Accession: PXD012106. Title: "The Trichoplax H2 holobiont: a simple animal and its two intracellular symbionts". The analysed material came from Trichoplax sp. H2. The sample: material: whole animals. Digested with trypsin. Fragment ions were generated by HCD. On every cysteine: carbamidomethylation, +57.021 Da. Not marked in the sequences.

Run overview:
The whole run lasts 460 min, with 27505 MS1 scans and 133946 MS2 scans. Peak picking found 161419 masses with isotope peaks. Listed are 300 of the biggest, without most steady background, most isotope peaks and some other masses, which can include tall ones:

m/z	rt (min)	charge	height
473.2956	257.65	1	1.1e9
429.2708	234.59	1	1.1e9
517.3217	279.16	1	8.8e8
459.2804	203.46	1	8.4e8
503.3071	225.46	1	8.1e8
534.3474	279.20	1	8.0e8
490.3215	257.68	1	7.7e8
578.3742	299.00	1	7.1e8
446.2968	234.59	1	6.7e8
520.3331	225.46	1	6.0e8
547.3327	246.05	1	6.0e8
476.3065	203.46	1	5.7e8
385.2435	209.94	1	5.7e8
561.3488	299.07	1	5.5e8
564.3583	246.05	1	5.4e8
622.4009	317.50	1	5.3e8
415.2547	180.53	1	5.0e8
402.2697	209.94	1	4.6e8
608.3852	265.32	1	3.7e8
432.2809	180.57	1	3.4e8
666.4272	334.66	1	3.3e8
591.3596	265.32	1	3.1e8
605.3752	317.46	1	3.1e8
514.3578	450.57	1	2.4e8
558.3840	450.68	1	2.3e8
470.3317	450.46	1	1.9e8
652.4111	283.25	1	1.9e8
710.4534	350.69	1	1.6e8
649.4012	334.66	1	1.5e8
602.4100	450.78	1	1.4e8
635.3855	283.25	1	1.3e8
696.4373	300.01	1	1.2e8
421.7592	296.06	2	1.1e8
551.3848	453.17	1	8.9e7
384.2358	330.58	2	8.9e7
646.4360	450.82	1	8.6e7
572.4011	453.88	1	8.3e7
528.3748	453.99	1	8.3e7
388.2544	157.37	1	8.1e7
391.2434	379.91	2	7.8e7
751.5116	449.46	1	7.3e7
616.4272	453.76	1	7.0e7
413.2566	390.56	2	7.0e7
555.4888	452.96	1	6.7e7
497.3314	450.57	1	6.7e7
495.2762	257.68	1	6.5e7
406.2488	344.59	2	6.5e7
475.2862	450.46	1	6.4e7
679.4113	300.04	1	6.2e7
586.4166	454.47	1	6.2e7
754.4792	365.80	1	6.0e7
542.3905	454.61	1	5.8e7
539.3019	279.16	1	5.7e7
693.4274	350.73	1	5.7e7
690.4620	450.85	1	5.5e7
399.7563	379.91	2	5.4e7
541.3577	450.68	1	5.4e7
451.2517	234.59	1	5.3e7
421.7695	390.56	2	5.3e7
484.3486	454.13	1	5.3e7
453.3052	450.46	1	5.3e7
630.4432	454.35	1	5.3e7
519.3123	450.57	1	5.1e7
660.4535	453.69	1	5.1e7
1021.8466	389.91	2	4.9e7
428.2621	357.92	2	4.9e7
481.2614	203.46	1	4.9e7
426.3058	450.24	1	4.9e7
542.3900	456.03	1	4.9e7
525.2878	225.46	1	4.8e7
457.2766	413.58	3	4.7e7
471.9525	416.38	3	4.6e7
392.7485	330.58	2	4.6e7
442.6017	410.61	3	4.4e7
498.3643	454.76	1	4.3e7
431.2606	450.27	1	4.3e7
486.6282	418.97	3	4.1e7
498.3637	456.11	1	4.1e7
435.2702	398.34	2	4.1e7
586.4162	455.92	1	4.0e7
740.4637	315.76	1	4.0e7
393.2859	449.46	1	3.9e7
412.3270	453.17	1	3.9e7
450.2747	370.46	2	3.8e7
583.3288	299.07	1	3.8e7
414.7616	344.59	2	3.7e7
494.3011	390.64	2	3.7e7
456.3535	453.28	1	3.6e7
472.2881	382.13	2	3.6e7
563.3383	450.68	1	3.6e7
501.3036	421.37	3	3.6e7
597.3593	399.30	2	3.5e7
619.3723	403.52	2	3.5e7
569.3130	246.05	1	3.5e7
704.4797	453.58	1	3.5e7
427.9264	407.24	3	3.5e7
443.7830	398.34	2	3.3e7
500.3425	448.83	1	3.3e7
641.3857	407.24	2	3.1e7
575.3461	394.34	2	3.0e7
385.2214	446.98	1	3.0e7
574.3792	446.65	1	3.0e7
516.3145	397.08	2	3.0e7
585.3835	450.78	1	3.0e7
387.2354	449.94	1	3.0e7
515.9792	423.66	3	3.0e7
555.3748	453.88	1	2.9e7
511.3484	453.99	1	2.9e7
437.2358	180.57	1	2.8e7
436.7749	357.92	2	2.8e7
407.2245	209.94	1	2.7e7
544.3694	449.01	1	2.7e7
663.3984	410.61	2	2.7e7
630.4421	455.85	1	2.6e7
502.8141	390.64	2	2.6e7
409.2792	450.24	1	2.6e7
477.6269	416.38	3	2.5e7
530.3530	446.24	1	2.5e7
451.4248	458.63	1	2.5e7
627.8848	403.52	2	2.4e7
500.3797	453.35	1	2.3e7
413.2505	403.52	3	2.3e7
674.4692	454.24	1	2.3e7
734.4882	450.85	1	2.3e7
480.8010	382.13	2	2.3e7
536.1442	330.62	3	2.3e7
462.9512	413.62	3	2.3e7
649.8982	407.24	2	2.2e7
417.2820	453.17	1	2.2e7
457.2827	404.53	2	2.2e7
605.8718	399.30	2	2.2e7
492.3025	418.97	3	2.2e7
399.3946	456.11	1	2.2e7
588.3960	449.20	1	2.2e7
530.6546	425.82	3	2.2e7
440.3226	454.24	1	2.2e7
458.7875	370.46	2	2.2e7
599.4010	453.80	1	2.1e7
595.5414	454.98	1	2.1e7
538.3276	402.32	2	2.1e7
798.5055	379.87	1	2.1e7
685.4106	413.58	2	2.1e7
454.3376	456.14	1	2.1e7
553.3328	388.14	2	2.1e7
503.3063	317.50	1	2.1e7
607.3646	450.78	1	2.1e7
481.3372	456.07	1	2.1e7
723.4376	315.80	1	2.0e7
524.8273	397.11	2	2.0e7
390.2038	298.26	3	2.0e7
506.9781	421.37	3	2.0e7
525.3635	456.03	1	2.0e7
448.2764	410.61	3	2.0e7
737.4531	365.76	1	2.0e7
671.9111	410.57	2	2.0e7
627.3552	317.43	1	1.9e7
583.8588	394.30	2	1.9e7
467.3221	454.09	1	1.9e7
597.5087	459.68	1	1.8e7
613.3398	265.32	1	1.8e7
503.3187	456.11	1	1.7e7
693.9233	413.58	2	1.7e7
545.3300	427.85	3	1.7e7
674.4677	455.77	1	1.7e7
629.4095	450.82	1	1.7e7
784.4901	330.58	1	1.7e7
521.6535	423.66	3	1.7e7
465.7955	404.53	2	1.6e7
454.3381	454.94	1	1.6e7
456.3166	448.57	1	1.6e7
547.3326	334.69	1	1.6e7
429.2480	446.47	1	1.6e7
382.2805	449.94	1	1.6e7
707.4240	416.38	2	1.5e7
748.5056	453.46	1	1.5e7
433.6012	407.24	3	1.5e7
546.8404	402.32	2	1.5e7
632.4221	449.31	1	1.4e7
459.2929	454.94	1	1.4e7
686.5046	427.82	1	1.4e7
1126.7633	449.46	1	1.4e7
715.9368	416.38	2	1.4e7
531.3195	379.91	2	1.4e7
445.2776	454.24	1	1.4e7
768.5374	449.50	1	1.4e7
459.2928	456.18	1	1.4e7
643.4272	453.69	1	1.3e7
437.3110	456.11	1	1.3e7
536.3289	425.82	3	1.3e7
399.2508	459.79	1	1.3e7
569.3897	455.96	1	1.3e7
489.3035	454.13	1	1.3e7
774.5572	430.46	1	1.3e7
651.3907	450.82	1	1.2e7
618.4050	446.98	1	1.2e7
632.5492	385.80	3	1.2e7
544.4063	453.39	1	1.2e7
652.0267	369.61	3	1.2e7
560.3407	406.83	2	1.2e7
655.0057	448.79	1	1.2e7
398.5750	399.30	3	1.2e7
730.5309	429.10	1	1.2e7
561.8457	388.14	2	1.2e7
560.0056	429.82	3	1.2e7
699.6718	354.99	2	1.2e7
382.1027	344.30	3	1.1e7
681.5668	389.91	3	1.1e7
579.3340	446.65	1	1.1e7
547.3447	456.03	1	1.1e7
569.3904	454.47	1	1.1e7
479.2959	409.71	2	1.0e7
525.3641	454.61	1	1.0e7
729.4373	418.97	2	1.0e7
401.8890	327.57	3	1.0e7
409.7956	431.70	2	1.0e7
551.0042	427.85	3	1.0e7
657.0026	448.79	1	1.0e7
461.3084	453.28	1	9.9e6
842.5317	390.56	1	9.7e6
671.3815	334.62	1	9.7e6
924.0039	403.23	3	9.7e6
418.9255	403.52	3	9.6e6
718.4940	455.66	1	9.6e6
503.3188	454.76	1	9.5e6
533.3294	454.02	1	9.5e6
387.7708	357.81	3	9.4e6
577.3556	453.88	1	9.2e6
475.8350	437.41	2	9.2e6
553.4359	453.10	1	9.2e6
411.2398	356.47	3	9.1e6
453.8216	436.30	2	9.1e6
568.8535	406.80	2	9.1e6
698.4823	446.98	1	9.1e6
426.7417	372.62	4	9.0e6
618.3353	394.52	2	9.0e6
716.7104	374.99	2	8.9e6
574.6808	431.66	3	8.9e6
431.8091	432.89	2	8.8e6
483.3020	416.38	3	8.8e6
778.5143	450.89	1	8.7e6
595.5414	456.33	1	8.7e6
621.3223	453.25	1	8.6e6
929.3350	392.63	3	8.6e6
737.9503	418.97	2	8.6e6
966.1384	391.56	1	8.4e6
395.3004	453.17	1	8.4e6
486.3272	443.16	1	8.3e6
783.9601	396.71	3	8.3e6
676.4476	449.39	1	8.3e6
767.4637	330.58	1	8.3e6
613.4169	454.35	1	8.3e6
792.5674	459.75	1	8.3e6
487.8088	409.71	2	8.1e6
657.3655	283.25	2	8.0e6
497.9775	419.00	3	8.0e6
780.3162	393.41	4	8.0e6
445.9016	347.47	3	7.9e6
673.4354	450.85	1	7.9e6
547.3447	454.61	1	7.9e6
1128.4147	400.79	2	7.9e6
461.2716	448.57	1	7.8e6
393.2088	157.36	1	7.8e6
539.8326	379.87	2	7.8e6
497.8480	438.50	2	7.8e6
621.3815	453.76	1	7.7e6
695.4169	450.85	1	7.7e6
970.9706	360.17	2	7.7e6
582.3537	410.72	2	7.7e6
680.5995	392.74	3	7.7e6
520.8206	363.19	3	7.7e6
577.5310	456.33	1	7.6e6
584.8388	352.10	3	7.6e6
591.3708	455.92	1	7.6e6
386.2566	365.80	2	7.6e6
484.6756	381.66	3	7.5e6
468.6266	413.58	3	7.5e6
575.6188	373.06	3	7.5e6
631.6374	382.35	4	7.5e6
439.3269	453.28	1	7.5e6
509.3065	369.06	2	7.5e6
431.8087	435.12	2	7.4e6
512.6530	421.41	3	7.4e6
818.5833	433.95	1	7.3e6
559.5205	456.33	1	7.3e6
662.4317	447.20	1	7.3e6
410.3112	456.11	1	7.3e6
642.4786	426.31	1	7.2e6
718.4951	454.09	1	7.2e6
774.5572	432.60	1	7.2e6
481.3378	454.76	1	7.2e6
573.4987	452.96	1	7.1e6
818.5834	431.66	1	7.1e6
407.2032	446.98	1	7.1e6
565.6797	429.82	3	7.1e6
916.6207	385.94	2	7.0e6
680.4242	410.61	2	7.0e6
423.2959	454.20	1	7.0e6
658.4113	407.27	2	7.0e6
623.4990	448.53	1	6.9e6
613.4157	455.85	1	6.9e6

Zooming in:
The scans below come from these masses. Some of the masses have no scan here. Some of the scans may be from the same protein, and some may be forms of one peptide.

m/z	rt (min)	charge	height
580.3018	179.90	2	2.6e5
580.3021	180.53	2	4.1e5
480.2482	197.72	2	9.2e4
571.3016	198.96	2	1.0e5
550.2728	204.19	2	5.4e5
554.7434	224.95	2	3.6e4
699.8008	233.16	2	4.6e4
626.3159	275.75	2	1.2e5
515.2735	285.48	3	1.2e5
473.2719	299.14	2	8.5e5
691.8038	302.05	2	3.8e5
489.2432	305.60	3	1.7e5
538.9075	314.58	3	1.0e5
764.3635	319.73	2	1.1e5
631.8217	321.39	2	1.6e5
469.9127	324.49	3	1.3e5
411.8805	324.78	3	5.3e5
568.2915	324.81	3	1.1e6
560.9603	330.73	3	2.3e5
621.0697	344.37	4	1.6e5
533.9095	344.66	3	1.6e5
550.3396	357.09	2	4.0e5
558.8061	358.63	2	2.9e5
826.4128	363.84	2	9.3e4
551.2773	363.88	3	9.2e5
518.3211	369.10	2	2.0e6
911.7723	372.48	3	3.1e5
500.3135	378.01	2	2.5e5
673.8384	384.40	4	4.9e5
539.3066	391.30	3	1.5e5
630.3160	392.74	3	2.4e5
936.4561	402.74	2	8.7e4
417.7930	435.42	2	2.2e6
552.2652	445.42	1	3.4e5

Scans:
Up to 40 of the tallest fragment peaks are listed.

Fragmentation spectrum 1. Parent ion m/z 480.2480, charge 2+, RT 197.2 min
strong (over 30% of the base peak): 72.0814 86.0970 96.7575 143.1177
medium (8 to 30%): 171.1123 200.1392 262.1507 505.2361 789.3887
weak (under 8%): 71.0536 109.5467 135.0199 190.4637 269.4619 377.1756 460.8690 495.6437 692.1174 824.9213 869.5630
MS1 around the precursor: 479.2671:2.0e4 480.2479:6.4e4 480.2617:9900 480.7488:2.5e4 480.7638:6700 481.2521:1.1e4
Best candidate: VAGGGLQDSR
Confidence: high
Next best: none
Peak identities: 72.08 -> imm V, 143.12 -> a_2, 86.10 -> imm L/I, 200.14 -> a_3, 171.11 -> b_2, 789.39 -> y_8, 262.15 -> y_2, 505.24 -> y_4, 377.18 -> y_3

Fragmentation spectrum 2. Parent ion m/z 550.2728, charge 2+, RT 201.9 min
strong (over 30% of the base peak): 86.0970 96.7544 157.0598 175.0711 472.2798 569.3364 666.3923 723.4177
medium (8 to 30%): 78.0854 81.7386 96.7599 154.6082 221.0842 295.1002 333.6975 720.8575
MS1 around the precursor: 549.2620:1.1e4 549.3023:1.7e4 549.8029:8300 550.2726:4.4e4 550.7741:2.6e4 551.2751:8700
Best candidate: SSSDGPPPISR
Confidence: very high
Next best: none
Peak identities: 569.34 -> y_5, 666.39 -> y_6, 723.42 -> y_7, 175.07 -> b_2, 157.06 -> b_2-H2O, 86.10 -> imm L/I, 472.28 -> y_4, 333.70 -> y_6²⁺

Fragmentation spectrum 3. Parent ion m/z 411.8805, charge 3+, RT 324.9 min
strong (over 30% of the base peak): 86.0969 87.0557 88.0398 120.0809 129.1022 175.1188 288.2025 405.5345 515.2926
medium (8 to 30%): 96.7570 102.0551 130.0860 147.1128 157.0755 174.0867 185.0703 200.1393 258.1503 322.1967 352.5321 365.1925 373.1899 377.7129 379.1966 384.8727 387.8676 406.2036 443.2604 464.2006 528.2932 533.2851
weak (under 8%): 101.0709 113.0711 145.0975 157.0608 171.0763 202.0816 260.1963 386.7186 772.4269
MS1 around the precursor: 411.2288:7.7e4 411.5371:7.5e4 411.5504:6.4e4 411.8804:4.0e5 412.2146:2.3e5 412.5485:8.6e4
Best candidate: NSM(+15.99)LEKPKDR
Confidence: very high
Next best: none
Peak identities: 86.10 -> imm L/I, 88.04 -> imm D, 515.29 -> y_4, 175.12 -> y_1, 87.06 -> a_1, 443.26 -> y_7²⁺, 322.20 -> y_5²⁺, 406.20 -> prec-NH3³⁺, 102.06 -> imm E, 174.09 -> a_2, 258.15 -> y_4²⁺, 377.71 -> y_6-H2O²⁺, 772.43 -> y_6, 202.08 -> b_2, 386.72 -> y_6²⁺

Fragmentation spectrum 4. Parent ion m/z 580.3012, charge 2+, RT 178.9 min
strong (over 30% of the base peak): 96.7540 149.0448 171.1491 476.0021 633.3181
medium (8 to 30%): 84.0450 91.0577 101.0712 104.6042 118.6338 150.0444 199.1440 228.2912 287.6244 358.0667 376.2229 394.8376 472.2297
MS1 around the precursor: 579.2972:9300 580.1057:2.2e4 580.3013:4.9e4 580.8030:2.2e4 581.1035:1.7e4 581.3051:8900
Best candidate: VVQAEGEAASAK
Confidence: high
Next best: none
Peak identities: 171.15 -> a_2, 633.32 -> y_7, 472.23 -> y_10-H2O²⁺, 101.07 -> imm Q, 199.14 -> b_2, 376.22 -> y_4, 84.05 -> imm E-H2O

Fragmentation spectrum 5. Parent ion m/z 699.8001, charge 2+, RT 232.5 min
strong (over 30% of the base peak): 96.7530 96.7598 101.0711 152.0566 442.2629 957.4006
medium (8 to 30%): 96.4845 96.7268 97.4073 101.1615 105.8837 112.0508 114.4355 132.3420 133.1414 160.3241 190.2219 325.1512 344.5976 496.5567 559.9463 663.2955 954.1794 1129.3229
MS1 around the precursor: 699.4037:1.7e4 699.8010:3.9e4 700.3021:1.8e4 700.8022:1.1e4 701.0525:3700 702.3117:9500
Best candidate: GGAQQFM(+15.99)EETER
Confidence: low
Next best: none
Peak identities: 957.40 -> y_7, 101.07 -> imm Q, 663.30 -> y_5

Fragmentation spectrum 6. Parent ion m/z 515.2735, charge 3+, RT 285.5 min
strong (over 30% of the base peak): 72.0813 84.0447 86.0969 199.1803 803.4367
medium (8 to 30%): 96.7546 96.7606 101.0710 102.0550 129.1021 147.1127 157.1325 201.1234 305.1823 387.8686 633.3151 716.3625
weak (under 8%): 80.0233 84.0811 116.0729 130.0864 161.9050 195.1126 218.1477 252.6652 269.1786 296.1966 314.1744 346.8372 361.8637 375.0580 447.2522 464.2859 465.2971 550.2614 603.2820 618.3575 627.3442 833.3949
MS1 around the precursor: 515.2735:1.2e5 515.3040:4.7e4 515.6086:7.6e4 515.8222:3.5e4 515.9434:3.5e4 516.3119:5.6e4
Best candidate: QQKVVQAEGEAASAK
Confidence: high
Next best: none
Peak identities: 72.08 -> imm V, 84.04 -> imm E-H2O, 102.06 -> imm E, 129.10 -> y_1-H2O, 101.07 -> a_1, 633.32 -> y_7, 201.12 -> y_2-NH3, 305.18 -> y_3, 147.11 -> y_1, 833.39 -> y_9, 447.25 -> y_5, 84.08 -> imm K-NH3, 218.15 -> y_2, 130.09 -> y_1-NH3

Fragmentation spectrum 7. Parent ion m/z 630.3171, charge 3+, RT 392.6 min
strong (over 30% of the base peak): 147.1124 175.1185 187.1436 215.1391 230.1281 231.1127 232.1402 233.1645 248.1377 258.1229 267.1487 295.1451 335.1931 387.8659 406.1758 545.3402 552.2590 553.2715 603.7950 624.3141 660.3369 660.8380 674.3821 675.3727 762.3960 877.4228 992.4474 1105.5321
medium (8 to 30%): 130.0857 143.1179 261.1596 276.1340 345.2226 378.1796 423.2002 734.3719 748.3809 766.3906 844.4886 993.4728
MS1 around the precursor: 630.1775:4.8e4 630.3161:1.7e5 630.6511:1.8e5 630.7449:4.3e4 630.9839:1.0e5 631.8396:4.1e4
Best candidate: QFFFLTLDDSPKDSTK
Confidence: very high
Next best: none
Peak identities: 187.14 -> LT-CO internal, 215.14 -> LT internal, 992.45 -> y_9, 675.37 -> y_6, 603.80 -> y_11²⁺, 553.27 -> y_10²⁺, 295.15 -> FF internal, 248.14 -> a_2, 147.11 -> y_1, 267.15 -> FF-CO internal, 406.18 -> b_3-NH3, 335.19 -> y_3, 258.12 -> b_2-H2O, 660.84 -> y_12²⁺ isotope, 233.16 -> FL-CO internal, 660.34 -> y_12²⁺, 877.42 -> y_8, 624.31 -> prec-H2O³⁺, 1105.53 -> y_10, 762.40 -> y_7, 552.26 -> b_4-H2O, 261.16 -> FL internal, 276.13 -> b_2, 130.09 -> y_1-NH3, 423.20 -> b_3, 766.39 -> b_6-H2O

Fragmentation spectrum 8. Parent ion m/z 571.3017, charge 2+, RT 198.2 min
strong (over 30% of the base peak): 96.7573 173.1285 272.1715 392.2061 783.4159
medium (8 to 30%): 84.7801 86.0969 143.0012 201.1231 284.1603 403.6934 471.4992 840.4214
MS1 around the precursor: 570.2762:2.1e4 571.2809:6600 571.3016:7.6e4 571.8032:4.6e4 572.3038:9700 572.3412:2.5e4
Best candidate: VTTGPSNNVPR
Confidence: high
Next best: none
Peak identities: 392.21 -> y_7²⁺, 783.42 -> y_7, 173.13 -> a_2, 272.17 -> y_2, 840.42 -> y_8, 201.12 -> b_2, 284.16 -> b_3-H2O

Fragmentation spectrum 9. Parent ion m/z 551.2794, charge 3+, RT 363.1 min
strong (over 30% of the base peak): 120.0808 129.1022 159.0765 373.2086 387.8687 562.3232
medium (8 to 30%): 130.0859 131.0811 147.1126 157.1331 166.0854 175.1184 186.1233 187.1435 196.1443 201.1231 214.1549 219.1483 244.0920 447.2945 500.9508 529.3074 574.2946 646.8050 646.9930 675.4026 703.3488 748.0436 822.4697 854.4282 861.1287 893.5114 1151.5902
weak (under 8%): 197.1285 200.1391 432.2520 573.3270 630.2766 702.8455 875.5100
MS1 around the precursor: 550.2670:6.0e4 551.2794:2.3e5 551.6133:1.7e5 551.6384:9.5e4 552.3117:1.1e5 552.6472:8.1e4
Best candidate: TGENVEEAFLDTAKK
Confidence: very high
Next best: none
Peak identities: 120.08 -> imm F, 129.10 -> y_1-H2O, 562.32 -> y_5, 159.08 -> b_2, 147.11 -> y_1, 822.47 -> y_7, 893.51 -> y_8, 675.40 -> y_6, 130.09 -> y_1-NH3, 131.08 -> a_2, 447.29 -> y_4, 1151.59 -> y_10, 875.51 -> y_8-H2O, 630.28 -> b_6

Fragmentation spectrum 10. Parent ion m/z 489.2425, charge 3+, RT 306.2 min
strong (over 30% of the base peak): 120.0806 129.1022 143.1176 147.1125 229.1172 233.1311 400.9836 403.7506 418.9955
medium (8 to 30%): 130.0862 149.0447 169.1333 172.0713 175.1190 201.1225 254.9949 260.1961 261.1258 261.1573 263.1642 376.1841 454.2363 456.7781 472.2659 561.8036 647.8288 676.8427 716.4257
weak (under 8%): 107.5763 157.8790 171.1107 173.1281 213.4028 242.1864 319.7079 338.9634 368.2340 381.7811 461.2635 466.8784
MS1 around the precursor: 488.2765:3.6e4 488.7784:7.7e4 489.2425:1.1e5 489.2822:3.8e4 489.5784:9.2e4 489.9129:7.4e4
Best candidate: NGGDNSDAPIPRPR
Confidence: very high
Next best: none
Peak identities: 403.75 -> y_7²⁺, 172.07 -> b_2, 175.12 -> y_1, 263.16 -> y_4²⁺, 647.83 -> y_12²⁺, 561.80 -> y_10²⁺, 461.26 -> y_8²⁺, 319.71 -> y_5²⁺, 368.23 -> y_6²⁺

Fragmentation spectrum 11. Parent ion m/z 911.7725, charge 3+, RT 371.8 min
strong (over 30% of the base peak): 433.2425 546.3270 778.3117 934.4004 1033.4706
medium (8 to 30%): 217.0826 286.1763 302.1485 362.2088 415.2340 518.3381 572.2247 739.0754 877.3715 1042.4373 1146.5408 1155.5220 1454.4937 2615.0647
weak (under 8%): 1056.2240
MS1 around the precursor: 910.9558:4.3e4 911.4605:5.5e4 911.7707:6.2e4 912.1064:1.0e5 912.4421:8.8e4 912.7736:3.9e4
Best candidate: IATFIPASAGSPESEELVGVNNEMDR
Confidence: high
Next best: none
Peak identities: 934.40 -> y_8, 433.24 -> b_4, 778.31 -> y_6, 1033.47 -> y_9, 546.33 -> b_5, 877.37 -> y_7, 1146.54 -> y_10, 286.18 -> b_3, 415.23 -> b_4-H2O, 362.21 -> TFI internal, 217.08 -> ES internal

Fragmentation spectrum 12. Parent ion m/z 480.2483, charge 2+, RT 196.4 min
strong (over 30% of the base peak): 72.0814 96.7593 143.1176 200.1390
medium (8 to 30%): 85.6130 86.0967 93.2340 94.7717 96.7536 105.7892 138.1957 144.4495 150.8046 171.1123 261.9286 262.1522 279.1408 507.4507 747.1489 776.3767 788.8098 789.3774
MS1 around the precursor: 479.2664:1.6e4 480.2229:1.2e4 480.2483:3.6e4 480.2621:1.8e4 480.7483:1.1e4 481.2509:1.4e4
The same precursor as scan 1. Recurring here: scan 1's b_2, y_2 and y_8.
Best candidate: VAGGGLQDSR
Confidence: low
Next best: none
Peak identities: 72.08 -> imm V, 200.14 -> a_3, 143.12 -> a_2, 171.11 -> b_2, 86.10 -> imm L/I, 262.15 -> y_2, 789.38 -> y_8

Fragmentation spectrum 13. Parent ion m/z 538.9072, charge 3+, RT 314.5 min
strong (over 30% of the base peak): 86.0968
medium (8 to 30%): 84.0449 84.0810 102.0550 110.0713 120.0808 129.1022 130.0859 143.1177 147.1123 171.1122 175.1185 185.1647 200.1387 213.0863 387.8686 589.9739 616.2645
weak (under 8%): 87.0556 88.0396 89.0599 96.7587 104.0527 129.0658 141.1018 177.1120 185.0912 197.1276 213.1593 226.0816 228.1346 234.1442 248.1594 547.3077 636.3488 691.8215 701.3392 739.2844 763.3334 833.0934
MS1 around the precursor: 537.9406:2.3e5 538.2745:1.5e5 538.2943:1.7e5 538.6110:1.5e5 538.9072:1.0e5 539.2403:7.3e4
Best candidate: RQESDFIDNM(+15.99)ESK
Confidence: high
Next best: none
Peak identities: 86.10 -> imm L/I, 129.10 -> y_1-H2O, 120.08 -> imm F, 616.26 -> b_5, 84.04 -> imm E-H2O, 84.08 -> imm K-NH3, 147.11 -> y_1, 130.09 -> y_1-NH3, 102.06 -> imm E, 739.28 -> y_6, 88.04 -> imm D, 763.33 -> b_6, 234.14 -> y_2, 104.05 -> imm M, 87.06 -> imm N

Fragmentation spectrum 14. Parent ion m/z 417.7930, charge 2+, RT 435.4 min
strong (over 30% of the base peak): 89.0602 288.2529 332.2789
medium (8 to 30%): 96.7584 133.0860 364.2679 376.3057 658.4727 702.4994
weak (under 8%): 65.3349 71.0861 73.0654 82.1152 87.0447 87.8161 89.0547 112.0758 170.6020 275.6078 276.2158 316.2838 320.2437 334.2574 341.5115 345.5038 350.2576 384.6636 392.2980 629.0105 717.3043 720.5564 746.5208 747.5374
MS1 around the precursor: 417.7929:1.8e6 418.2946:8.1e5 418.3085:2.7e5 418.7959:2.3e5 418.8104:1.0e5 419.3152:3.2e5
Best candidate: not identified

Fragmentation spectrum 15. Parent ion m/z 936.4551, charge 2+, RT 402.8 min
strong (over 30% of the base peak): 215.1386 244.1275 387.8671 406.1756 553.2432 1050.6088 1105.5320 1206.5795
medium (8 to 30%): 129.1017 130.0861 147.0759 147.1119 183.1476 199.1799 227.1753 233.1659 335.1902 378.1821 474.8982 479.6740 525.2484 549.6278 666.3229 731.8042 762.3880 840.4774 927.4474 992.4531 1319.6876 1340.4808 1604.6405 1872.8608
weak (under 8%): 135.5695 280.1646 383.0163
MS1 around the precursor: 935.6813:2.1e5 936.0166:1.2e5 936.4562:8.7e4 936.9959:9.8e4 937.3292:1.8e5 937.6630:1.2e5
Compared with scan 7, the neutral mass is about 17.03 Da lighter. Shared peaks include that scan's y_1, y_3, y_7, y_9 and y_10. Shifted by that mass: scan 7's b_3 to 406.18.
Best candidate: (-17.03)-QFFFLTLDDSPKDSTK
Confidence: very high
Next best: none
Peak identities: 406.18 -> b_3, 244.13 -> KD internal, 553.24 -> b_4, 1105.53 -> y_10, 1206.58 -> y_11, 215.14 -> LT internal, 992.45 -> y_9, 130.09 -> y_1-NH3, 525.25 -> a_4, 762.39 -> y_7, 129.10 -> y_1-H2O, 335.19 -> y_3, 378.18 -> a_3, 927.45 -> prec-H2O²⁺, 666.32 -> b_5, 147.11 -> y_1

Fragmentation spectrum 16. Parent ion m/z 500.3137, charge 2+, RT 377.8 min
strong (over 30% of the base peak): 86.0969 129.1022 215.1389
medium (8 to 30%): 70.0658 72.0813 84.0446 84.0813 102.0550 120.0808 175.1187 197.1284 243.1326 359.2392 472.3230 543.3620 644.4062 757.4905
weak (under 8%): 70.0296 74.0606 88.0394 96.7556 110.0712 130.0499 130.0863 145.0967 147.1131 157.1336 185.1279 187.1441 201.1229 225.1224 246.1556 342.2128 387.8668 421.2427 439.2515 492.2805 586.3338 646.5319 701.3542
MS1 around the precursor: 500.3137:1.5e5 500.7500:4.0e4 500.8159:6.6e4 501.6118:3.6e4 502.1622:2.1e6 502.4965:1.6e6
Best candidate: ELITAILAR
Confidence: very high
Next best: none
Peak identities: 86.10 -> imm L/I, 215.14 -> a_2, 644.41 -> y_6, 543.36 -> y_5, 243.13 -> b_2, 84.04 -> imm E-H2O, 472.32 -> y_4, 175.12 -> y_1, 757.49 -> y_7, 102.06 -> a_1, 359.24 -> y_3, 74.06 -> imm T, 439.25 -> b_4-H2O, 225.12 -> b_2-H2O, 342.21 -> y_3-NH3, 246.16 -> y_2, 157.13 -> AI-CO internal, 185.13 -> AI internal

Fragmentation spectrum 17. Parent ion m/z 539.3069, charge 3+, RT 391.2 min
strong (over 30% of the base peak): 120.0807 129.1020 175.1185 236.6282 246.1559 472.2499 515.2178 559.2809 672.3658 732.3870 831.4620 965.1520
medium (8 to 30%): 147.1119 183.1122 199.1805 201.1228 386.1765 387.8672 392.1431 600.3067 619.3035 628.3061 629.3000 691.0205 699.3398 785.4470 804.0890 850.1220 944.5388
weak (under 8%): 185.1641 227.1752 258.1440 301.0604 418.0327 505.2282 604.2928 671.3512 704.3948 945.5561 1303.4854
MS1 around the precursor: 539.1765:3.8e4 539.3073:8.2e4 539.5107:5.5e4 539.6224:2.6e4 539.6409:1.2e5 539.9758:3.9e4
Best candidate: KVDFEIVILSPEAR
Confidence: very high
Next best: none
Peak identities: 559.28 -> y_5, 672.37 -> y_6, 472.25 -> y_4, 831.46 -> b_7, 246.16 -> y_2, 732.39 -> b_6, 120.08 -> imm F, 236.63 -> y_4²⁺, 175.12 -> y_1, 785.45 -> y_7, 619.30 -> b_5, 944.54 -> b_8, 392.14 -> DFE internal, 199.18 -> IL-CO internal, 201.12 -> LS internal, 183.11 -> LS-H2O internal, 227.18 -> IL internal, 505.23 -> DFEI internal, 704.39 -> a_6

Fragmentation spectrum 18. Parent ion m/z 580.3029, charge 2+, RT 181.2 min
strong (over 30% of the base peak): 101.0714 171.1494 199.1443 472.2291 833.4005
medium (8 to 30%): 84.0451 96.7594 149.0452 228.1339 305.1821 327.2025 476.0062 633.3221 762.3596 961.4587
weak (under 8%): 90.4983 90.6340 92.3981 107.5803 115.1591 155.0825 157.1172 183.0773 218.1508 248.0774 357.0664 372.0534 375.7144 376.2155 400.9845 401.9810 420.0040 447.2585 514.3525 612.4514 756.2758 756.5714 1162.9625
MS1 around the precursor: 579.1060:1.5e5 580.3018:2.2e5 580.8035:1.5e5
The same precursor as scan 4, but 2 min later. The peaks in common include scan 4's b_2, y_4 and y_7.
Best candidate: VVQAEGEAASAK
Confidence: very high
Next best: none
Peak identities: 171.15 -> a_2, 833.40 -> y_9, 472.23 -> y_10-H2O²⁺, 101.07 -> imm Q, 199.14 -> b_2, 633.32 -> y_7, 84.05 -> imm E-H2O, 327.20 -> b_3, 762.36 -> y_8, 305.18 -> y_3, 961.46 -> y_10, 228.13 -> VQ internal, 447.26 -> y_5, 218.15 -> y_2, 376.22 -> y_4

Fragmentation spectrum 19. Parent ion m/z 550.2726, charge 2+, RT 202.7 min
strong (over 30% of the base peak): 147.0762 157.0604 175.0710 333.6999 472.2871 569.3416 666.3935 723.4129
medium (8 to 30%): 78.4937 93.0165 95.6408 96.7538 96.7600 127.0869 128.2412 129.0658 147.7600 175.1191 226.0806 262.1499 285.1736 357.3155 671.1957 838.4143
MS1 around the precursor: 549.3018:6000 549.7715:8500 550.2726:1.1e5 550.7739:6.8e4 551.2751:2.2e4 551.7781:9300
Same precursor as scan 2. The peaks in common include that scan's b_2, y_4, y_5, y_6, y_6²⁺ and y_7.
Best candidate: SSSDGPPPISR
Confidence: very high
Next best: none
Peak identities: 666.39 -> y_6, 569.34 -> y_5, 175.07 -> b_2, 333.70 -> y_6²⁺, 723.41 -> y_7, 147.08 -> a_2, 472.29 -> y_4, 157.06 -> b_2-H2O, 262.15 -> y_2, 285.17 -> y_5²⁺, 175.12 -> y_1

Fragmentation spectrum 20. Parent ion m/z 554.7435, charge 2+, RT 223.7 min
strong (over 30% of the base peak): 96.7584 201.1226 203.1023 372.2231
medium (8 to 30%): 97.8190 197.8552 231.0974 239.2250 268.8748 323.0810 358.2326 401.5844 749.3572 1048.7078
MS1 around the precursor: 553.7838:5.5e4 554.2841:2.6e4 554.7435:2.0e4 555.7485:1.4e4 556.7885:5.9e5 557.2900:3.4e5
Best candidate: TEEDFDPGAK
Confidence: high
Next best: none
Peak identities: 372.22 -> y_4, 203.10 -> a_2, 201.12 -> y_2-NH3, 231.10 -> b_2, 749.36 -> y_7

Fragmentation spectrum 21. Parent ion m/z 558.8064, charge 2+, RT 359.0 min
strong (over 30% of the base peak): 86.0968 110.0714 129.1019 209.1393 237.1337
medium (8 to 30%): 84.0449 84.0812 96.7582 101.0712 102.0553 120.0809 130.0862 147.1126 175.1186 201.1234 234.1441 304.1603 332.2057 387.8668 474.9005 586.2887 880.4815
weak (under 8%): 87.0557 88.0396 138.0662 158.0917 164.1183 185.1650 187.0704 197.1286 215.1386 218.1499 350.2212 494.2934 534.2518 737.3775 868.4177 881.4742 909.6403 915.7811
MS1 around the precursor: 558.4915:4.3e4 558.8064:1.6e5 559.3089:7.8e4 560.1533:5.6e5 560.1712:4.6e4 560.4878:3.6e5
Best candidate: HVLTGDFISK
Confidence: very high
Next best: none
Peak identities: 86.10 -> imm L/I, 209.14 -> a_2, 110.07 -> imm H, 237.13 -> b_2, 129.10 -> y_1-H2O, 84.08 -> imm K-NH3, 234.14 -> y_2, 147.11 -> y_1, 120.08 -> imm F, 880.48 -> y_8, 201.12 -> IS internal, 332.21 -> b_3-H2O, 130.09 -> y_1-NH3, 197.13 -> LT-H2O internal, 215.14 -> LT internal, 350.22 -> b_3, 88.04 -> imm D, 494.29 -> y_4

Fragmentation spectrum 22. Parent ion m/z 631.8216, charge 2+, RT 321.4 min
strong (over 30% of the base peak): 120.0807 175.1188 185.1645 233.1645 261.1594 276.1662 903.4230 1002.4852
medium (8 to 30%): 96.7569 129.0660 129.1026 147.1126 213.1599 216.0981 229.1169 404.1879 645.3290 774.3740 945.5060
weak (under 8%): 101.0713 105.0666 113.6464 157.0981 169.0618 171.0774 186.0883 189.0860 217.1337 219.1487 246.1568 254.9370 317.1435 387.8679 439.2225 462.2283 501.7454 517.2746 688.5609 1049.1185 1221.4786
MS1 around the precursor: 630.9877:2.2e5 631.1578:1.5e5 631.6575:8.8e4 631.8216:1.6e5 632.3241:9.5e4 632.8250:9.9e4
Best candidate: LFVEEQIGGDR
Confidence: very high
Next best: none
Peak identities: 233.16 -> a_2, 261.16 -> b_2, 120.08 -> imm F, 903.42 -> y_8, 1002.49 -> y_9, 175.12 -> y_1, 404.19 -> y_4, 774.37 -> y_7, 229.12 -> VE internal, 645.33 -> y_6, 501.75 -> y_9²⁺, 517.27 -> y_5, 101.07 -> imm Q

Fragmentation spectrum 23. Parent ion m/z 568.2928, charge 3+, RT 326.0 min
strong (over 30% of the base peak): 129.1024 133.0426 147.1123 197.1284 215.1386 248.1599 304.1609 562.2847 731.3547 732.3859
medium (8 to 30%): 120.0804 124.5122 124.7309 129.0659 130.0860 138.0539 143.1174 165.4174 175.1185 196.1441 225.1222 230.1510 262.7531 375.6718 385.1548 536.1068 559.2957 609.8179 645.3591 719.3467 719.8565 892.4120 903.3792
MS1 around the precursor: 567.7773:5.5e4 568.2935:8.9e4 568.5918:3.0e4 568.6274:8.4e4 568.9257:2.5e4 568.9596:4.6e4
Best candidate: no peptide assigned

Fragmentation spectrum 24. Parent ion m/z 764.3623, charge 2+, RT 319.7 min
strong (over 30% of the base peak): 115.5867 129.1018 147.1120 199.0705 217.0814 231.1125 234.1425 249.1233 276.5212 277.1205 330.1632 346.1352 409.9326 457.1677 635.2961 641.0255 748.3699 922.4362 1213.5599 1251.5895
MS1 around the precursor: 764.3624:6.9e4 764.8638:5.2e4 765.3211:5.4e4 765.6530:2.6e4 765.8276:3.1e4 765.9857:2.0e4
Best candidate: EFSEISSLESNASK
Confidence: high
Next best: none
Peak identities: 249.12 -> a_2, 217.08 -> SE internal, 129.10 -> y_1-H2O, 635.30 -> y_6, 922.44 -> y_9, 234.14 -> y_2, 1251.59 -> y_12, 748.37 -> y_7, 346.14 -> b_3-H2O, 199.07 -> SE-H2O internal, 147.11 -> y_1, 330.16 -> SEI internal, 277.12 -> b_2

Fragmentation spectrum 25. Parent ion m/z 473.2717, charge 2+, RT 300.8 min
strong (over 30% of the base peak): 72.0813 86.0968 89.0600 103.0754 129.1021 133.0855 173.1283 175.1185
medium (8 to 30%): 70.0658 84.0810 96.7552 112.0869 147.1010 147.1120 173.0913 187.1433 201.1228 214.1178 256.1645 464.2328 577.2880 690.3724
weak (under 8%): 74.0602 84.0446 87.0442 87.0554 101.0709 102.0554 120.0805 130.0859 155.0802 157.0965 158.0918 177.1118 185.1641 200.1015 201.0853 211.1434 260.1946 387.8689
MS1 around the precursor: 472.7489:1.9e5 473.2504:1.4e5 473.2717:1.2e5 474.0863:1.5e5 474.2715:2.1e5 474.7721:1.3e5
Best candidate: VGVLTVSDR
Confidence: high
Next best: none
Peak identities: 86.10 -> imm L/I, 72.08 -> imm V, 129.10 -> a_2, 175.12 -> y_1, 577.29 -> y_5, 690.37 -> y_6, 256.16 -> b_3, 112.09 -> imm R-NH3, 158.09 -> y_1-NH3, 157.10 -> b_2, 74.06 -> imm T

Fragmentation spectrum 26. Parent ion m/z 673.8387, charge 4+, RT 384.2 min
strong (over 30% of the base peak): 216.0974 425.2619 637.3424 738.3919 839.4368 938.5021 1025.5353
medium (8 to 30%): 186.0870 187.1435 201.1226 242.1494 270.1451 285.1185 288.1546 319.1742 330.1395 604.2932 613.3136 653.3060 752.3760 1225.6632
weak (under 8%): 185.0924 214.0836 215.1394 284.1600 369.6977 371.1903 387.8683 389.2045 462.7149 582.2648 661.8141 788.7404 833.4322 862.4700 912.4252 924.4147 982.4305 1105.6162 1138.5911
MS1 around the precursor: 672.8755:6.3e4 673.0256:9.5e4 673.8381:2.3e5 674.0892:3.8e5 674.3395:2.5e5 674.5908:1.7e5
Best candidate: SGANPAFHEAVGDTISLSVTTPDHLR
Confidence: high
Next best: none
Peak identities: 839.44 -> y_7, 637.34 -> y_5, 1025.54 -> y_9, 425.26 -> y_3, 938.50 -> y_8, 216.10 -> b_3, 738.39 -> y_6, 330.14 -> b_4, 270.15 -> SLS-H2O internal, 1225.66 -> y_11, 201.12 -> IS internal, 187.14 -> TI-CO internal, 186.09 -> AN internal, 319.17 -> y_5²⁺, 653.31 -> PAFHEA internal, 288.15 -> SLS internal, 215.14 -> TI internal, 369.70 -> y_6²⁺, 982.43 -> b_10, 389.20 -> SVTT internal, 582.26 -> PAFHE internal

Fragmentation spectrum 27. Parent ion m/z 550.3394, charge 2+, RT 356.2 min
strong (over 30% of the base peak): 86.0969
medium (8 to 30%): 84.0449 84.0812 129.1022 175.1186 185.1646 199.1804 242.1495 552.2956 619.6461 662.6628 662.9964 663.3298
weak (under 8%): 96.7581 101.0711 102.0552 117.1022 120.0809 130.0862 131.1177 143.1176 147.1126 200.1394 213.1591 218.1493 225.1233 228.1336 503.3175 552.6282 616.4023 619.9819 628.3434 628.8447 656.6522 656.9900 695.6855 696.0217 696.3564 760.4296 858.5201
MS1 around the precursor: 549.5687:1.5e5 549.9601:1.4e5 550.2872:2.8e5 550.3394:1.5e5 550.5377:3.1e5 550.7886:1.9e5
Best candidate: LQELLATIAK
Confidence: very high
Next best: none
Peak identities: 86.10 -> imm L/I, 129.10 -> y_1-H2O, 84.08 -> imm K-NH3, 242.15 -> b_2, 84.04 -> imm E-H2O, 147.11 -> y_1, 200.14 -> y_2-H2O, 101.07 -> imm Q, 858.52 -> y_8, 102.06 -> imm E, 225.12 -> b_2-NH3, 616.40 -> y_6, 218.15 -> y_2, 130.09 -> y_1-NH3, 503.32 -> y_5

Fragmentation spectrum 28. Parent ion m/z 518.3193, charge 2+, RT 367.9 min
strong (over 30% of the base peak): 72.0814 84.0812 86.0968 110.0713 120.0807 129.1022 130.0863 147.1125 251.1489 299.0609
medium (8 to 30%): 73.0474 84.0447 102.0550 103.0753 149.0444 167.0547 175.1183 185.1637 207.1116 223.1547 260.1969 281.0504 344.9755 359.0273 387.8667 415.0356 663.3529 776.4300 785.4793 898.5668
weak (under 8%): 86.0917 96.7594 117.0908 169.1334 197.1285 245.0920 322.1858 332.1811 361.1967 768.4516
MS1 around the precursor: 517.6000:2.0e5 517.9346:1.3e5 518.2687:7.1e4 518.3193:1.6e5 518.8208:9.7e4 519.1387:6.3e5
Best candidate: HLQNIGLLK
Confidence: very high
Next best: none
Peak identities: 86.10 -> imm L/I, 110.07 -> imm H, 84.08 -> imm K-NH3, 129.10 -> y_1-H2O, 147.11 -> y_1, 251.15 -> b_2, 130.09 -> y_1-NH3, 223.15 -> a_2, 260.20 -> y_2, 663.35 -> b_6, 785.48 -> y_7, 776.43 -> b_7, 84.04 -> imm Q-NH3, 898.57 -> y_8, 361.20 -> b_3-H2O, 768.45 -> y_7-NH3, 332.18 -> b_6²⁺

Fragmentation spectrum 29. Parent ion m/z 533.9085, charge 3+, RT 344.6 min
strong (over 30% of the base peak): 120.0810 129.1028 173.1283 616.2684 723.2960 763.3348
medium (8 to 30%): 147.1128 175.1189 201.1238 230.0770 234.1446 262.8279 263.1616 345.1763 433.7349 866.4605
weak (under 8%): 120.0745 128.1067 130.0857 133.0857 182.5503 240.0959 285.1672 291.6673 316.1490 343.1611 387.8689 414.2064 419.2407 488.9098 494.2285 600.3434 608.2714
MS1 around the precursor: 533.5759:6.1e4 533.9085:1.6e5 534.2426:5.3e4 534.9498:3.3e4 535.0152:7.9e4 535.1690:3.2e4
Best candidate: RQESDFIDNMESK as its M+1 isotope
Confidence: very high
Next best: none
Peak identities: 616.27 -> b_5, 120.08 -> imm F, 763.33 -> b_6, 723.30 -> y_6, 129.10 -> y_1-H2O, 234.14 -> y_2, 147.11 -> y_1, 345.18 -> y_3-H2O, 230.08 -> DN internal, 494.23 -> y_4, 608.27 -> y_5, 285.17 -> b_2, 343.16 -> IDN internal, 414.21 -> b_3, 130.09 -> y_1-NH3

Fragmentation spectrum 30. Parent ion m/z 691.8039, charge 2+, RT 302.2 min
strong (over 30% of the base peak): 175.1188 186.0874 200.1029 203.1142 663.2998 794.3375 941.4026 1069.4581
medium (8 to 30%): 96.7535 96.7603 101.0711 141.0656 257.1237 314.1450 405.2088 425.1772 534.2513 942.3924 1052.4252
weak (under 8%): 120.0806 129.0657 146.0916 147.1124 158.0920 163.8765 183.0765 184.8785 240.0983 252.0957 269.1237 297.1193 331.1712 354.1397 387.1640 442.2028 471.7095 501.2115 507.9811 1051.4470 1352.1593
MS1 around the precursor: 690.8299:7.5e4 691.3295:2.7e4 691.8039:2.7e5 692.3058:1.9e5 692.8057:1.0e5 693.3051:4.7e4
Best candidate: GGAQQFMEETER
Confidence: very high
Next best: none
Peak identities: 941.40 -> y_7, 186.09 -> b_3, 1069.46 -> y_8, 794.34 -> y_6, 200.10 -> AQ internal, 663.30 -> y_5, 175.12 -> y_1, 314.15 -> b_4, 534.25 -> y_4, 101.07 -> imm Q, 405.21 -> y_3, 257.12 -> QQ internal, 1052.43 -> y_8-NH3, 425.18 -> b_5-NH3, 120.08 -> imm F, 442.20 -> b_5, 1051.45 -> y_8-H2O, 297.12 -> b_4-NH3, 158.09 -> a_3, 129.07 -> GA internal

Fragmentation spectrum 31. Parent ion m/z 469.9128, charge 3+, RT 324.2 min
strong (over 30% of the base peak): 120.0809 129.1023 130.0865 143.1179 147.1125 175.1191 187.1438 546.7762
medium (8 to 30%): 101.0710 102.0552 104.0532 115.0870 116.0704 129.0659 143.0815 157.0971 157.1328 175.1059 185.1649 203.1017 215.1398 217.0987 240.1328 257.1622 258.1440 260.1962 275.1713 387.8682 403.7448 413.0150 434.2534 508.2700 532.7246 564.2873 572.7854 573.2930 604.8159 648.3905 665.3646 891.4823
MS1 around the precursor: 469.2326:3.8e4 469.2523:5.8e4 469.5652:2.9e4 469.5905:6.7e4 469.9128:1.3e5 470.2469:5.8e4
Best candidate: TTISNDGATIMKR
Confidence: very high
Next best: none
Peak identities: 175.12 -> y_1, 546.78 -> y_10²⁺, 175.11 -> a_2, 104.05 -> imm M, 203.10 -> b_2, 434.25 -> y_3, 891.48 -> y_8, 648.39 -> y_5

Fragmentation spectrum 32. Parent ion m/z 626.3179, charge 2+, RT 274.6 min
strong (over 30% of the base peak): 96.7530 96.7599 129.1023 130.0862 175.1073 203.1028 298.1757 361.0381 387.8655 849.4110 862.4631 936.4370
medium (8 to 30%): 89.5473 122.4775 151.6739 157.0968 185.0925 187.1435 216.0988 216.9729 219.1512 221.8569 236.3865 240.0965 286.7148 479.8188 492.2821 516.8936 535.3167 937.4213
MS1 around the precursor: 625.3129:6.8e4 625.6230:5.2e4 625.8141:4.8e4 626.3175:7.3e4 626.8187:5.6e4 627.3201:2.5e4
Best candidate: TTISNDGATIMK
Confidence: high
Next best: none
Peak identities: 936.44 -> y_9, 203.10 -> b_2, 175.11 -> a_2, 130.09 -> y_1-NH3, 298.18 -> b_3-H2O, 129.10 -> y_1-H2O, 849.41 -> y_8, 492.28 -> y_4, 185.09 -> b_2-H2O

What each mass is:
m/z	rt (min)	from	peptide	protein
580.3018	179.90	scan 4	VVQAEGEAASAK	Prohibitin (B3RZC0)
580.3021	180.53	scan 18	VVQAEGEAASAK	Prohibitin (B3RZC0)
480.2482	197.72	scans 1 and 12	VAGGGLQDSR	T-complex protein 1 subunit eta (B3SBX6)
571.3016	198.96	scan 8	VTTGPSNNVPR	Uncharacterized protein (B3S3G3)
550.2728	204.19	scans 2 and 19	SSSDGPPPISR	T-complex protein 1 subunit eta (B3SBX6)
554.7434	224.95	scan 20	TEEDFDPGAK	Angiotensin-converting enzyme (B3RUA8)
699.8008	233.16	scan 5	GGAQQFM(+15.99)EETER (uncertain)	T-complex protein 1 subunit eta (B3SBX6), if the peptide is right
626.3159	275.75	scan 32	TTISNDGATIMK	T-complex protein 1 subunit eta (B3SBX6)
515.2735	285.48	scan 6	QQKVVQAEGEAASAK	Prohibitin (B3RZC0)
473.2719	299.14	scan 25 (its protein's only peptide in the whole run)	VGVLTVSDR	Gephyrin (B3SAE9) (rests on one peptide)
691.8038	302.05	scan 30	GGAQQFMEETER	T-complex protein 1 subunit eta (B3SBX6)
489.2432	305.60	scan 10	NGGDNSDAPIPRPR	Uncharacterized protein (B3S3G3)
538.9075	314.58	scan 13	RQESDFIDNM(+15.99)ESK	Glutamate--cysteine ligase (B3S219)
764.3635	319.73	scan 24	EFSEISSLESNASK	AP-3 complex subunit beta (B3S805)
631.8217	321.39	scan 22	LFVEEQIGGDR	T-complex protein 1 subunit eta (B3SBX6)
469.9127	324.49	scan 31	TTISNDGATIMKR	T-complex protein 1 subunit eta (B3SBX6)
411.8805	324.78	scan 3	NSM(+15.99)LEKPKDR	Angiotensin-converting enzyme (B3RUA8)
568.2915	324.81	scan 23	unassigned	-
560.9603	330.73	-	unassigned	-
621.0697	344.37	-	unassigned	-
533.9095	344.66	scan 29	RQESDFIDNMESK as its M+1 isotope	Glutamate--cysteine ligase (B3S219)
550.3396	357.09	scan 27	LQELLATIAK	Angiotensin-converting enzyme (B3RUA8)
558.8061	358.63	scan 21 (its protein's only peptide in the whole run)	HVLTGDFISK	ENTH domain-containing protein (B3RYD3) (rests on one peptide)
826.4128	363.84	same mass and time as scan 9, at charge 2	TGENVEEAFLDTAKK	Ras-related protein Rab-14 (B3RN97)
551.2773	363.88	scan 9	TGENVEEAFLDTAKK	Ras-related protein Rab-14 (B3RN97)
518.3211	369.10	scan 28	HLQNIGLLK	Angiotensin-converting enzyme (B3RUA8)
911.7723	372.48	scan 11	IATFIPASAGSPESEELVGVNNEMDR	Angiotensin-converting enzyme (B3RUA8)
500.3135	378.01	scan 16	ELITAILAR	AP complex subunit sigma (B3S7L8)
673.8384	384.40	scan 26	SGANPAFHEAVGDTISLSVTTPDHLR	Angiotensin-converting enzyme (B3RUA8)
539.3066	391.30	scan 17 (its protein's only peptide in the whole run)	KVDFEIVILSPEAR	Kinesin-like protein 6 (B3RQ73) (rests on one peptide)
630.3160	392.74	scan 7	QFFFLTLDDSPKDSTK	Angiotensin-converting enzyme (B3RUA8)
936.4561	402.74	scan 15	(-17.03)-QFFFLTLDDSPKDSTK	Angiotensin-converting enzyme (B3RUA8)
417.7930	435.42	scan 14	likely a PEG-type polymer or detergent, in a series 44.026 Da apart in neutral mass	-
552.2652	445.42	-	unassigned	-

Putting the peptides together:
- Scans 1, 2, 19, 22, 30, 31 and 32: 6 peptides of T-complex protein 1 subunit eta (TRIADDRAFT_51102, B3SBX6, Trichoplax adhaerens). These scans cover residues 60-72, 204-213, 351-361, 380-391 and 529-539 of its 555 residues. Scans 5 and 12 may belong here too.
- Scans 3, 7, 11, 15, 20, 26, 27 and 28: 7 peptides of Angiotensin-converting enzyme (TRIADDRAFT_37492, B3RUA8, Trichoplax adhaerens). These scans cover residues 8-33, 318-326, 592-617, 812-821, 875-900 and 974-983 of its 1127 residues.
- Scans 4, 6 and 18: 2 peptides of Prohibitin (TRIADDRAFT_26843, B3RZC0, Trichoplax adhaerens). These scans cover residues 221-235 of its 296 residues.
- Scans 8 and 10: 2 peptides of Uncharacterized protein (TRIADDRAFT_58711, B3S3G3, Trichoplax adhaerens). These scans cover residues 563-573 and 577-590 of its 603 residues.